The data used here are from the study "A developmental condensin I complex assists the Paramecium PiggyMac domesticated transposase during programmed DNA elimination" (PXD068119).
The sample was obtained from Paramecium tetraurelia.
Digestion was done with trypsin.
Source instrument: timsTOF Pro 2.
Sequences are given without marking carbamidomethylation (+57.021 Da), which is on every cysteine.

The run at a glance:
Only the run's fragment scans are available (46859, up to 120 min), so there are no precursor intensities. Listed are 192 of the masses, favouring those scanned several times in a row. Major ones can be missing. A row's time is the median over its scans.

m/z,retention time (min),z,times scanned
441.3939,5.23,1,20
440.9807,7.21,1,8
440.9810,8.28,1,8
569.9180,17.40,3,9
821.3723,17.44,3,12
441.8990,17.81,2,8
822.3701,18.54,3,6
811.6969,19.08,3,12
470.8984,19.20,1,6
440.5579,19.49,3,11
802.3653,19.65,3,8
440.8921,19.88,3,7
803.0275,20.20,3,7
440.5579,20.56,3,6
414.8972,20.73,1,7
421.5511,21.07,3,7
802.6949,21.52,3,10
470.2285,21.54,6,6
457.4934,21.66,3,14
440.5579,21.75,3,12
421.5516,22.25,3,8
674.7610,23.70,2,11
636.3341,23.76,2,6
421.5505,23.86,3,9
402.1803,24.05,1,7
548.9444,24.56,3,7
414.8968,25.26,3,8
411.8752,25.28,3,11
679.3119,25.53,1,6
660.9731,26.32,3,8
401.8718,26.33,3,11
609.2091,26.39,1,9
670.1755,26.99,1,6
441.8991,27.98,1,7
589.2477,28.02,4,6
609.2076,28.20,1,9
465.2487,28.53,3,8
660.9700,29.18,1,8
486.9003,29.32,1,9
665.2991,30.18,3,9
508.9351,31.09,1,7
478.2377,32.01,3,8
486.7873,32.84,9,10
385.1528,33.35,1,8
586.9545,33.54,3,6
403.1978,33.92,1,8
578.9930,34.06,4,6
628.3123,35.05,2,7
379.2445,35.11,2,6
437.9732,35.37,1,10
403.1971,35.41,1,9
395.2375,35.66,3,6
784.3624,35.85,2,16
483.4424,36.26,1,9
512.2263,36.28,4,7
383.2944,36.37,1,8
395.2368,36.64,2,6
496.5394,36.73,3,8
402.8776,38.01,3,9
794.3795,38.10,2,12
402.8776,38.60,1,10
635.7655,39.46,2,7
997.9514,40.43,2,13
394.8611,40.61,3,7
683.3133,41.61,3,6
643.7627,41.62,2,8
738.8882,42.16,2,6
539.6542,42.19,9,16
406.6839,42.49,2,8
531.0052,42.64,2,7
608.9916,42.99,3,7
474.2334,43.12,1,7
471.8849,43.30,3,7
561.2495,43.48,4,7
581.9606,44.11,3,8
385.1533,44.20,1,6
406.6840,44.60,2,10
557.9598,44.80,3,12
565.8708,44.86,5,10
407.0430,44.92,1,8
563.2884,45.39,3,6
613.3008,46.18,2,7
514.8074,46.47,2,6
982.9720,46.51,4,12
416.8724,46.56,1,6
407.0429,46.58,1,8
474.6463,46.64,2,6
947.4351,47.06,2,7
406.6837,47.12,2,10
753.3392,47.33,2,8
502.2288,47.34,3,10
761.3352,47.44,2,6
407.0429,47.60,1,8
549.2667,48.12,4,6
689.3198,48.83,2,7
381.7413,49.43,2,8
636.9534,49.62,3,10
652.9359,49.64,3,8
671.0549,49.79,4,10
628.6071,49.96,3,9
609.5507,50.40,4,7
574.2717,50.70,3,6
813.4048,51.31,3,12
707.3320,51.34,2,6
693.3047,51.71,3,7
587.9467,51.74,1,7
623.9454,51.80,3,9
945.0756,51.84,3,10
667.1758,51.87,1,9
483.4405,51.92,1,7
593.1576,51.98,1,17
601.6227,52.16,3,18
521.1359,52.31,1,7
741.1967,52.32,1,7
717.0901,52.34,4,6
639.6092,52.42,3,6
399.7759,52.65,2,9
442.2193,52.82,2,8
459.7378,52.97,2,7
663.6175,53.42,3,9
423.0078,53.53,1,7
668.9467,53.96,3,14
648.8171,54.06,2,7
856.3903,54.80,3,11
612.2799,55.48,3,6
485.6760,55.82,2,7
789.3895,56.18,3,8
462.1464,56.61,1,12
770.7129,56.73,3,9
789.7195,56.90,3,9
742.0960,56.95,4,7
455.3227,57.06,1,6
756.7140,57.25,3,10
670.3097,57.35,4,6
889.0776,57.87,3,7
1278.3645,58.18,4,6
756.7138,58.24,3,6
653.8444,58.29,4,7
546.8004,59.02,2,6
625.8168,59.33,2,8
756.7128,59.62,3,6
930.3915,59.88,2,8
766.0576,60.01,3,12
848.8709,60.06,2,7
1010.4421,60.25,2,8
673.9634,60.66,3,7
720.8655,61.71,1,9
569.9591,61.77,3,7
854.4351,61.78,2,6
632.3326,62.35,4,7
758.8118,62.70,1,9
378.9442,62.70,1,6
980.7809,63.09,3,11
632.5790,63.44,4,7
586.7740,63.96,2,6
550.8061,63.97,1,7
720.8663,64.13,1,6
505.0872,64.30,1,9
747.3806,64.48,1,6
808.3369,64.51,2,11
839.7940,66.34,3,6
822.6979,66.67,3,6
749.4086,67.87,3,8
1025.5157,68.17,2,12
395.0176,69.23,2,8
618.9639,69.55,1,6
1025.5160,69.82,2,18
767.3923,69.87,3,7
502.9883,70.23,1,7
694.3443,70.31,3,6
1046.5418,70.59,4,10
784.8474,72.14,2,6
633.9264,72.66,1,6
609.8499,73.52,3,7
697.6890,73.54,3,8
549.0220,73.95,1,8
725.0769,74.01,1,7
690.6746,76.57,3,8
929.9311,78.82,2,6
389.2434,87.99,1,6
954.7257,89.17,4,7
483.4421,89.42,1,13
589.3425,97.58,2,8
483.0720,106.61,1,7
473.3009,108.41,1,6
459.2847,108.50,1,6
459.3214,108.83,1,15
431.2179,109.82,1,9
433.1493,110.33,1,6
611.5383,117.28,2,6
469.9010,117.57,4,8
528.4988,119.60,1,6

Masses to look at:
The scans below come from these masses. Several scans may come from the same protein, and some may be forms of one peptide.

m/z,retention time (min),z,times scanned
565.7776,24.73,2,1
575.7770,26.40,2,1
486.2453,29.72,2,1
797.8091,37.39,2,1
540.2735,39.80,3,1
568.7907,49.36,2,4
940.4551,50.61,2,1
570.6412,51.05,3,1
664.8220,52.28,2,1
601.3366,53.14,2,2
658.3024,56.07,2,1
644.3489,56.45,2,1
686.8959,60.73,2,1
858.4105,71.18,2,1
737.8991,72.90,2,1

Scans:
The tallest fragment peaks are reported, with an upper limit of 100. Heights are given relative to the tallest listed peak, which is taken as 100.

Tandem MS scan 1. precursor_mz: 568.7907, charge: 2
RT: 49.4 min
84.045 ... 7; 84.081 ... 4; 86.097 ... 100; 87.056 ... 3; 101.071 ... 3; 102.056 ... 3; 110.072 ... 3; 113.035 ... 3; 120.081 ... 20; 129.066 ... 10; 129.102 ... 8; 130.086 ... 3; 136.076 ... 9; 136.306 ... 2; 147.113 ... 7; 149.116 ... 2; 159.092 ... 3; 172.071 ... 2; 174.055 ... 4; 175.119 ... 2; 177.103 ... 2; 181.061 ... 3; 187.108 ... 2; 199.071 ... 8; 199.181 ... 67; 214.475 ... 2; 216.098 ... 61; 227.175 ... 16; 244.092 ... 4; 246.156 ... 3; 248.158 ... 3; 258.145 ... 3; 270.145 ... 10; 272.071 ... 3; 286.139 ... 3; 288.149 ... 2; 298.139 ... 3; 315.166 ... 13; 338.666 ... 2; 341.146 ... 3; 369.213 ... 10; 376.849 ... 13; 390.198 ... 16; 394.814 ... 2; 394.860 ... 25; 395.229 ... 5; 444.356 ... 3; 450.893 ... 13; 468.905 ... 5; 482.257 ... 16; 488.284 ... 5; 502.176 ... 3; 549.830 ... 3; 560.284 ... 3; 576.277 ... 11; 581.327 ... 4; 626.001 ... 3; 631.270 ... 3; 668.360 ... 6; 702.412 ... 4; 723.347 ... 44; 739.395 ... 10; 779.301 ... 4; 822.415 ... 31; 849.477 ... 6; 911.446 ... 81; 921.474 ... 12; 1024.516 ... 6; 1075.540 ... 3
Ion assignments: {"imm. E-H2O": 84.045, "imm. K-NH3": 84.081, "imm. N": 87.056, "imm. E": 102.056, "imm. F": 120.081, "y1-H2O": 129.102, "y1-NH3": 130.086, "y1": 147.113, "imm. W": 159.092, "b2-NH3": 199.071, "b2": 216.098, "y2-H2O": 258.145, "b3-NH3": 298.139, "b3": 315.166, "y3": 390.198, "y4": 576.277, "y5": 723.347, "y6": 822.415}
Top candidate: TNVVFWNEK
Probability correct: 0.99
Protein: Fructose-bisphosphatase (GSPATT00020120001, A0DTS1)

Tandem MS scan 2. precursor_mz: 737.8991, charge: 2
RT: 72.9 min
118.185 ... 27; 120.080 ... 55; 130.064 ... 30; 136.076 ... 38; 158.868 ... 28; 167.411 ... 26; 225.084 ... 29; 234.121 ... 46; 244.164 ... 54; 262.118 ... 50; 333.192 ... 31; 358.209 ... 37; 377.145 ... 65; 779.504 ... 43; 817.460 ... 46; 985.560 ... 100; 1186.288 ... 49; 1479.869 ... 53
Ion assignments: {"imm. F": 120.080, "a2": 234.121, "y2": 244.164, "b2": 262.118, "y3": 358.209, "b3": 377.145, "y9": 985.560}
Top candidate: NFDISQVSLLNPK
Probability correct: 0.90
Protein: Alpha-carbonic anhydrase domain-containing protein (GSPATT00031959001, A0BT60)

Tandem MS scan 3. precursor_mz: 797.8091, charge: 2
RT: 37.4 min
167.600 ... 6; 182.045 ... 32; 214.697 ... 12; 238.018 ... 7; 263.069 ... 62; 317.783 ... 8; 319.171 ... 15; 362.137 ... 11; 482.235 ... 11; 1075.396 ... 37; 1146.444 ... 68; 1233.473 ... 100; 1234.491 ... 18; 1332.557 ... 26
Ion assignments: {"b2": 263.069, "y3": 319.171, "b3": 362.137, "y4": 482.235, "y8": 1075.396, "y9": 1146.444, "y10": 1233.473, "y11": 1332.557}
Top candidate: DM[Oxidation]VSACCCLYGSR
Probability correct: 0.99
Protein: Fructose-bisphosphatase (GSPATT00020120001, A0DTS1)

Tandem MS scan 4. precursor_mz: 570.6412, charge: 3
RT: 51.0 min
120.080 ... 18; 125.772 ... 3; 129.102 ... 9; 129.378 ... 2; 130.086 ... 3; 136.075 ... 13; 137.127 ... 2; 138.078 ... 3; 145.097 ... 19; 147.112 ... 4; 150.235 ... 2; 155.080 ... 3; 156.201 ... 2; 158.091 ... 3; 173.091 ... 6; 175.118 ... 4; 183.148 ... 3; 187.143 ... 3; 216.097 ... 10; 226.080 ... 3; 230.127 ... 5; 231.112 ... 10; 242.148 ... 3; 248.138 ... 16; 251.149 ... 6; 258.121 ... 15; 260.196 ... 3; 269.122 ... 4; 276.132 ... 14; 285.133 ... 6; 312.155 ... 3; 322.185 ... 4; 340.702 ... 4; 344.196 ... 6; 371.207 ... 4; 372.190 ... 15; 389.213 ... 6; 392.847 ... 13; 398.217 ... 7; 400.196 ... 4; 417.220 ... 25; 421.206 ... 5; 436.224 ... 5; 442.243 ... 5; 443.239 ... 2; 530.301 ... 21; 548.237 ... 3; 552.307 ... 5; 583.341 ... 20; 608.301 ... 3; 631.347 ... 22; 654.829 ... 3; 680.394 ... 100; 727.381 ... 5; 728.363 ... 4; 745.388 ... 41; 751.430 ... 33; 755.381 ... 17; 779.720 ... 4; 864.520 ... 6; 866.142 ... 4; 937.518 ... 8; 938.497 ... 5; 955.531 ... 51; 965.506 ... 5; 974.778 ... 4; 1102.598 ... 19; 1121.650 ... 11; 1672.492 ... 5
Ion assignments: {"imm. F": 120.080, "a2": 145.097, "b2-H2O": 155.080, "y1-NH3": 158.091, "b2": 173.091, "y1": 175.118, "int. TN": 216.097, "int. LH": 251.149, "b3-H2O": 269.122, "int. HF": 285.133, "int. ALH": 322.185, "int. LHF": 398.217, "y3-NH3": 400.196, "y3": 417.220, "y4": 530.301, "b6": 608.301, "y5": 631.347, "y6-H2O": 727.381, "y6-NH3": 728.363, "y6": 745.388, "b7": 755.381, "y8-H2O": 937.518, "y8-NH3": 938.497, "y8": 955.531, "b9": 965.506, "y9": 1102.598}
Top candidate: ATNALHFPLNTLNQR
Probability correct: 0.99
Protein: Transmembrane protein (GSPATT00000049001, A0BAP7)
Probably mixed in: QFIAPPPELK (2+), giving y1 147.112, y2 260.196, b2 276.132, y5 583.341, y6 680.394, y7 751.430, y8 864.520

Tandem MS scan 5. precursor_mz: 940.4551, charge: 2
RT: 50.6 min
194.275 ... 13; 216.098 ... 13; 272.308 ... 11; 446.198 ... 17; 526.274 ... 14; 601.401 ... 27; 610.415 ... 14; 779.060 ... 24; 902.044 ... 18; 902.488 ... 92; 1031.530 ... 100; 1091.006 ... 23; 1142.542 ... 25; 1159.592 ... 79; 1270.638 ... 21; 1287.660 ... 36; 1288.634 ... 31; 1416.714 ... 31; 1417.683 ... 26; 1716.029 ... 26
Ion assignments: {"b3": 216.098, "b5-H2O": 446.198, "y5": 601.401, "y8": 902.488, "y9": 1031.530, "y10": 1159.592, "y11-NH3": 1270.638, "y11": 1287.660, "y12": 1416.714}
Top candidate: GGTFTEQQEGEDVTIIR
Probability correct: 0.90
Protein: Uncharacterized protein (GSPATT00018613001, A0DMZ1)

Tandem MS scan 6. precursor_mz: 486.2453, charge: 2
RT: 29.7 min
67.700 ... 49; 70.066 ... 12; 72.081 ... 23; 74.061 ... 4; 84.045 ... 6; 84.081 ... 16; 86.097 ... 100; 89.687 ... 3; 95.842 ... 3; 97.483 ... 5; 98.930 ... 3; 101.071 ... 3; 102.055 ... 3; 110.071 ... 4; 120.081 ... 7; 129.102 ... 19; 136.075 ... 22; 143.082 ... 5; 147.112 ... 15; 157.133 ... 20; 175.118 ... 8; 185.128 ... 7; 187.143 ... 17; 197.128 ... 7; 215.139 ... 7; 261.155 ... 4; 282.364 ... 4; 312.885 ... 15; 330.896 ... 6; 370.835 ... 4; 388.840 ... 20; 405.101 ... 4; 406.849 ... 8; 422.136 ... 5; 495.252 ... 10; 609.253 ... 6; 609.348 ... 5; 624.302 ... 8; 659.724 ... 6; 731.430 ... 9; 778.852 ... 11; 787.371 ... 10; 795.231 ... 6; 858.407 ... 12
Ion assignments: {"imm. E-H2O": 84.045, "imm. K-NH3": 84.081, "imm. L/I": 86.097, "imm. E": 102.055, "imm. F": 120.081, "y1-H2O": 129.102, "imm. Y": 136.075, "y1": 147.112, "a2": 157.133, "b2": 185.128, "y2": 261.155, "y4": 495.252, "y5": 624.302, "y6": 787.371, "y7": 858.407}
Top candidate: IAYESFNK
Probability correct: 0.99
Protein: Uncharacterized protein (GSPATT00015303001, A0DBJ1)

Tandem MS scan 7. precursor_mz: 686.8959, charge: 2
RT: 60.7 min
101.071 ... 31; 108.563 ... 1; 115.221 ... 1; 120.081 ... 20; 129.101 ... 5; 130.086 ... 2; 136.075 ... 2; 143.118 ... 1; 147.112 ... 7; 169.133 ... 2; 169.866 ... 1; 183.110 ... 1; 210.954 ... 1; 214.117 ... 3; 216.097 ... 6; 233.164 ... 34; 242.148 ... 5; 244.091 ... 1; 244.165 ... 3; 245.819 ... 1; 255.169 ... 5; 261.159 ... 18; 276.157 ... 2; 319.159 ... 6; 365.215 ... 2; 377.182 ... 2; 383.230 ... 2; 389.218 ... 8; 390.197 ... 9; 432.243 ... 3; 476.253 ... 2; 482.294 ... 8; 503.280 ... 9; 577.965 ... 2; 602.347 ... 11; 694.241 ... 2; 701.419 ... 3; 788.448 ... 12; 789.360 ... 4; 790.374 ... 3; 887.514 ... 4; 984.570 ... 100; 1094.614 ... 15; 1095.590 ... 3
Ion assignments: {"imm. Q": 101.071, "imm. F": 120.081, "y1-H2O": 129.101, "y1-NH3": 130.086, "y1": 147.112, "int. NE-CO": 216.097, "a2": 233.164, "int. LQ": 242.148, "int. NE": 244.091, "b2": 261.159, "y2": 276.157, "int. PVSV": 383.230, "b3": 389.218, "y3": 390.197, "int. PVSVV": 482.294, "y4": 503.280, "y5": 602.347, "y6": 701.419, "y7": 788.448, "y8": 887.514, "y9": 984.570, "y10-H2O": 1094.614, "y10-NH3": 1095.590}
Top candidate: FLQPVSVVINEK
Probability correct: 0.99
Protein: Transmembrane protein (GSPATT00000049001, A0BAP7)

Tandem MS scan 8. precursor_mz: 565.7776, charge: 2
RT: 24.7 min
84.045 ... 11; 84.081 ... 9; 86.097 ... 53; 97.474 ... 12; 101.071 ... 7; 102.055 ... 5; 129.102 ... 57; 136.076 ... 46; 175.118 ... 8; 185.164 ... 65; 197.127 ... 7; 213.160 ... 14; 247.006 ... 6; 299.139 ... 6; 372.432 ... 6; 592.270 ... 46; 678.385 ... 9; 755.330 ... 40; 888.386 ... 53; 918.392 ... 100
Ion assignments: {"imm. E-H2O": 84.045, "imm. L/I": 86.097, "imm. E": 102.055, "imm. Y": 136.076, "y1": 175.118, "a2": 185.164, "b2": 213.160, "y5": 592.270, "y6": 755.330, "y7": 918.392}
Top candidate: LVYYSSENR
Probability correct: 0.99
Protein: Transmembrane protein (GSPATT00000049001, A0BAP7)

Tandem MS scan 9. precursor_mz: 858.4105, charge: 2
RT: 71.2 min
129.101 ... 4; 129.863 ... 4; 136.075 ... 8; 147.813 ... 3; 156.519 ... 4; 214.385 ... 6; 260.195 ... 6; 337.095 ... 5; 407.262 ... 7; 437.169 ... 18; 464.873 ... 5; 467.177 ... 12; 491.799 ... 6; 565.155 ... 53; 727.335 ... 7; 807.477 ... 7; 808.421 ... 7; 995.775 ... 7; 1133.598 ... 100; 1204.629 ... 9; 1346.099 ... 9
Ion assignments: {"y1-H2O": 129.101, "imm. Y": 136.075, "y2": 260.195, "y3": 407.262, "y9": 1133.598, "y10": 1204.629}
Top candidate: YSGGM[Oxidation]APDICQIFLK
Probability correct: 0.90
Protein: Fructose-bisphosphatase (GSPATT00020120001, A0DTS1)

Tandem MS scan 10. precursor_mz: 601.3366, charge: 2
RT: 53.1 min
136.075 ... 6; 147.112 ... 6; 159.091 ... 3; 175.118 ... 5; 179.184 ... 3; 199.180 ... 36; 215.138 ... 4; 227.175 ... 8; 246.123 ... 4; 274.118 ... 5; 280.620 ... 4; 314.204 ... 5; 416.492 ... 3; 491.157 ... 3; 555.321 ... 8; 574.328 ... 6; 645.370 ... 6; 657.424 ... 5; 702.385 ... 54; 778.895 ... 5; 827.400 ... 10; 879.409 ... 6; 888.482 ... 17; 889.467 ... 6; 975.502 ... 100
Ion assignments: {"imm. W": 159.091, "y1": 175.118, "a2": 199.180, "b2": 227.175, "int. SW-CO": 246.123, "int. SW": 274.118, "b3": 314.204, "y5": 574.328, "y6": 645.370, "y7": 702.385, "y8": 888.482, "y9": 975.502}
Top candidate: LISWGATNIAR
Probability correct: 0.99
Protein: Alpha-carbonic anhydrase domain-containing protein (GSPATT00031959001, A0BT60)

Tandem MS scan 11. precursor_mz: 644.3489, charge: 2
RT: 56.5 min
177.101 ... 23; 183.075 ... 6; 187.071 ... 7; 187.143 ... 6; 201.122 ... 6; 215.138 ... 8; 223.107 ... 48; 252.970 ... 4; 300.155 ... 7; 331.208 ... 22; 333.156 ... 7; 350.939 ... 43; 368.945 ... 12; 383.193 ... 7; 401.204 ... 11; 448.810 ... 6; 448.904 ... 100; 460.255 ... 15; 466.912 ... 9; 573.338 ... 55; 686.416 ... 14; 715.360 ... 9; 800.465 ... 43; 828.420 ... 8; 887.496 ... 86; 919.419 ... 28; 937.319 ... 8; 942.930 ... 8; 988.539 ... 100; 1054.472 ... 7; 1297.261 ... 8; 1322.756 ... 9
Ion assignments: {"b2": 187.071, "int. IT-CO": 187.143, "int. IT": 215.138, "b3": 300.155, "y3": 331.208, "b4-H2O": 383.193, "b4": 401.204, "y4": 460.255, "y5": 573.338, "y6": 686.416, "b7": 715.360, "y7": 800.465, "y8": 887.496, "y9": 988.539}
Top candidate: ADITSNLIEGVR
Probability correct: 0.99
Protein: Uncharacterized protein (GSPATT00015303001, A0DBJ1)

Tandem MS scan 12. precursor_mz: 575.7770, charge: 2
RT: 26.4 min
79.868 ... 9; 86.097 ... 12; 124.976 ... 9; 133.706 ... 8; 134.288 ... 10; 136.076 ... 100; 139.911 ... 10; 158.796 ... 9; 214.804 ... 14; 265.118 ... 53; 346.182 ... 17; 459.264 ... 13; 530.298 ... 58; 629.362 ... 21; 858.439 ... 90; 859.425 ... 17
Ion assignments: {"imm. L/I": 86.097, "imm. Y": 136.076, "a2": 265.118, "y3": 346.182, "y4": 459.264, "y5": 530.298, "y6": 629.362, "y8": 858.439}
Top candidate: YEDNVALGNR
Probability correct: 0.99
Protein: Uncharacterized protein (GSPATT00035785001, A0C788)

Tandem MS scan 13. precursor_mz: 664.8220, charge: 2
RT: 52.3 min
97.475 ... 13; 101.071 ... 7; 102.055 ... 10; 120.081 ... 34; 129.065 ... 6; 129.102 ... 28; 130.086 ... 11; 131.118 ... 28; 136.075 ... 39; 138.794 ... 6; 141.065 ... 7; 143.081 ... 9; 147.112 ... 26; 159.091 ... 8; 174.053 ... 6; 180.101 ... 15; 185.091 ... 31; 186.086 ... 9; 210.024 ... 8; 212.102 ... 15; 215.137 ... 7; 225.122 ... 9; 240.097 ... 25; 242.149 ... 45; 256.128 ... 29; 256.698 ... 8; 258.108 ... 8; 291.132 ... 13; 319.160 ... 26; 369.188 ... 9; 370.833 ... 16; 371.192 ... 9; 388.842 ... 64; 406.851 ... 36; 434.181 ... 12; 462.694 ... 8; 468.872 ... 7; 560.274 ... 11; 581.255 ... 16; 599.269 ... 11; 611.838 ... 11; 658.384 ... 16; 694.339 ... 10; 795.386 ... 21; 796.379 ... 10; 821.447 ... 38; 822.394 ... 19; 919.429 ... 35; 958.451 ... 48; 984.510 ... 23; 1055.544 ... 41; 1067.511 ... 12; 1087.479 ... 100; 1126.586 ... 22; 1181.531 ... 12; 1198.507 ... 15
Ion assignments: {"imm. Q": 101.071, "imm. E": 102.055, "imm. F": 120.081, "y1-H2O": 129.102, "y1-NH3": 130.086, "imm. Y": 136.075, "y1": 147.112, "int. TL": 215.137, "b2-NH3": 225.122, "int. QE-H2O": 240.097, "b2": 242.149, "int. QE": 258.108, "y5²⁺": 291.132, "y3": 319.160, "b3": 371.192, "y4": 434.181, "y5": 581.255, "y10-H2O²⁺": 599.269, "y6": 694.339, "y7": 795.386, "y8": 958.451, "b9": 1067.511, "y9": 1087.479}
Top candidate: IQEYTLFDGDK
Probability correct: 0.99
Protein: a variant or close relative of Fructose-bisphosphatase (GSPATT00020120001, A0DTS1)

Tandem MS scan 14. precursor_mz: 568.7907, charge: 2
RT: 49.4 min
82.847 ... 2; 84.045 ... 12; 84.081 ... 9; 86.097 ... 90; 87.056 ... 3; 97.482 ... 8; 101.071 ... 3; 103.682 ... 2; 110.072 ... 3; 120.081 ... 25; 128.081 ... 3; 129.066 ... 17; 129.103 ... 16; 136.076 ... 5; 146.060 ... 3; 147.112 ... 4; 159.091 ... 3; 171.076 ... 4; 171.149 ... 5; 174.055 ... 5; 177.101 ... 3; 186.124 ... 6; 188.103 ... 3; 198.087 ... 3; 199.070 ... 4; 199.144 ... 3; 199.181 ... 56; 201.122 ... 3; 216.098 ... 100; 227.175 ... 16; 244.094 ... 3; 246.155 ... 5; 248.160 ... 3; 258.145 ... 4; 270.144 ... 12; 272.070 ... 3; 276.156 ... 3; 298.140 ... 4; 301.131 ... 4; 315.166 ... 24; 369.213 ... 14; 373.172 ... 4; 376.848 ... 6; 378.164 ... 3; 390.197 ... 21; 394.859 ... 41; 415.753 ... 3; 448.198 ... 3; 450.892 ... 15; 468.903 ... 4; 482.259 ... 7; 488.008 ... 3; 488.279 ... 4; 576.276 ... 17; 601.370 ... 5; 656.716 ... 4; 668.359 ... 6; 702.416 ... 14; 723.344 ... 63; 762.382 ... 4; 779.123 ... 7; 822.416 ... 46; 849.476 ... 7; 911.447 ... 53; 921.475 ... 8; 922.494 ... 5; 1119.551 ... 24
The same precursor as scan 1 and at about the same time. Shared peaks include that scan's b2, b3, y1, y3, y4, y5 and y6.
Ion assignments: {"imm. E-H2O": 84.045, "imm. K-NH3": 84.081, "imm. N": 87.056, "imm. F": 120.081, "y1-H2O": 129.103, "y1": 147.112, "imm. W": 159.091, "a2": 188.103, "b2-H2O": 198.087, "b2-NH3": 199.070, "b2": 216.098, "y2-H2O": 258.145, "y2": 276.156, "b3-NH3": 298.140, "b3": 315.166, "y3-NH3": 373.172, "y3": 390.197, "int. FWN": 448.198, "y4": 576.276, "y5": 723.344, "y6": 822.416, "y7": 921.475}
Top candidate: TNVVFWNEK
Probability correct: 0.99
Protein: Fructose-bisphosphatase (GSPATT00020120001, A0DTS1)

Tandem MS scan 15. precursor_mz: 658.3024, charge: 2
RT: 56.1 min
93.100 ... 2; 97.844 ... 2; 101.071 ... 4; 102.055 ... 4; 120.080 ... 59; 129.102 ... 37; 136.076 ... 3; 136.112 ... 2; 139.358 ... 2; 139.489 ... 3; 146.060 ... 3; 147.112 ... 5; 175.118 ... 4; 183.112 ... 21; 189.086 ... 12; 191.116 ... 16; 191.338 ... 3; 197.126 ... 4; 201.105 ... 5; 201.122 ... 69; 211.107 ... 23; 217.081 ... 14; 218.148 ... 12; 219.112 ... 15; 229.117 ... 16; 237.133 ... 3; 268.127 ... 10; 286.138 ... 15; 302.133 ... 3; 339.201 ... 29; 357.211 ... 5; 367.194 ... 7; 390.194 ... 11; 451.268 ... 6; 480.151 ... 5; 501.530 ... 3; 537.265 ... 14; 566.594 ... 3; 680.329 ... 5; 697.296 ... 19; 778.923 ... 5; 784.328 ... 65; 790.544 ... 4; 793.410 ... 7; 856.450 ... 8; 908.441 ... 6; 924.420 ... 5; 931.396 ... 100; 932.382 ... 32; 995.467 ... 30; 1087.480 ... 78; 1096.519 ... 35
Ion assignments: {"a1": 102.055, "imm. F": 120.080, "y1-H2O": 129.102, "y1": 147.112, "a2": 201.122, "b2-H2O": 211.107, "y2": 218.148, "b2": 229.117, "b3-H2O": 268.127, "b3": 286.138, "b4-H2O": 367.194, "y4": 390.194, "int. CFGD": 480.151, "y5": 537.265, "y6": 697.296, "y7": 784.328, "y8": 931.396, "y10": 1087.480}
Top candidate: EVGVFSCFGDAK
Probability correct: 0.99
Protein: Fructose-bisphosphatase (GSPATT00020120001, A0DTS1)

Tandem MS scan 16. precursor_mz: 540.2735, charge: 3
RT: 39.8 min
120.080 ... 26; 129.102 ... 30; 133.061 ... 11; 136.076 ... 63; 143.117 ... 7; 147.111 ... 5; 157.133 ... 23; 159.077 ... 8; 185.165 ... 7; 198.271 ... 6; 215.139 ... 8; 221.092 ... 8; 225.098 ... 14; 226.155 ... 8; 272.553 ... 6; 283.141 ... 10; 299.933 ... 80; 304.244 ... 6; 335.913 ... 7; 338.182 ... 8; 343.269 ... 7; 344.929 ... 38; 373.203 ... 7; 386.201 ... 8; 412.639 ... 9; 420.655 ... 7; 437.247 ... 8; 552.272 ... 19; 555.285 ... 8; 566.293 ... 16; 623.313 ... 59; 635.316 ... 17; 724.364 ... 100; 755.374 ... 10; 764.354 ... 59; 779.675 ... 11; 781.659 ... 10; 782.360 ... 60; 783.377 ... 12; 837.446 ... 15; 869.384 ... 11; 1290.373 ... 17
Ion assignments: {"y1-H2O": 129.102, "imm. Y": 136.076, "y1": 147.111, "int. TG": 159.077, "int. IT": 215.139, "int. GY": 221.092, "b2": 225.098, "y3-NH3": 386.201, "b4": 437.247, "b5": 552.272, "y4": 566.293, "y5": 623.313, "b6-H2O": 635.316, "y6": 724.364, "b7-H2O": 764.354, "b7": 782.360, "y7": 837.446}
Top candidate: HSVLDTEITGYQQK
Probability correct: 0.99
Protein: Fructose-bisphosphatase (GSPATT00020120001, A0DTS1)

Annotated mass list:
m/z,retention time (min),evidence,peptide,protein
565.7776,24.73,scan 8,LVYYSSENR,Transmembrane protein (A0BAP7)
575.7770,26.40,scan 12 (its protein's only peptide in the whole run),YEDNVALGNR,Uncharacterized protein (A0C788) (rests on one peptide)
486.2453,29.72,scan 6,IAYESFNK,Uncharacterized protein (A0DBJ1)
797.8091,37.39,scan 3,DM[Oxidation]VSACCCLYGSR,Fructose-bisphosphatase (A0DTS1)
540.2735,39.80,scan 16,HSVLDTEITGYQQK,Fructose-bisphosphatase (A0DTS1)
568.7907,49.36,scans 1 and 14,TNVVFWNEK,Fructose-bisphosphatase (A0DTS1)
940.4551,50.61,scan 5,GGTFTEQQEGEDVTIIR,Uncharacterized protein (A0DMZ1)
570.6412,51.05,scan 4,ATNALHFPLNTLNQR,Transmembrane protein (A0BAP7)
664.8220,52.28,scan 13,IQEYTLFDGDK,a variant or close relative of Fructose-bisphosphatase (A0DTS1)
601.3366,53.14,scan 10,LISWGATNIAR,Alpha-carbonic anhydrase domain-containing protein (A0BT60)
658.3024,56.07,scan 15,EVGVFSCFGDAK,Fructose-bisphosphatase (A0DTS1)
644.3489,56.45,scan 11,ADITSNLIEGVR,Uncharacterized protein (A0DBJ1)
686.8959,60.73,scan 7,FLQPVSVVINEK,Transmembrane protein (A0BAP7)
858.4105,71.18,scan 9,YSGGM[Oxidation]APDICQIFLK,Fructose-bisphosphatase (A0DTS1)
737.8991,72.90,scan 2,NFDISQVSLLNPK,Alpha-carbonic anhydrase domain-containing protein (A0BT60)

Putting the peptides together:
- Scans 1, 3, 9, 13, 14, 15 and 16: 6 peptides of Fructose-bisphosphatase (GSPATT00020120001, A0DTS1) or of its close relatives.
- Scans 2 and 10: 2 peptides of Alpha-carbonic anhydrase domain-containing protein (GSPATT00031959001, A0BT60). These scans cover residues 64-76 and 106-116 of its 348 residues.
- Scans 4, 7 and 8: 3 peptides of Transmembrane protein (GSPATT00000049001, A0BAP7). These scans cover residues 11-22, 106-114 and 128-142 of its 206 residues.
- Scans 6 and 11: 2 peptides of Uncharacterized protein (GSPATT00015303001, A0DBJ1). These scans cover residues 226-233 and 378-389 of its 779 residues.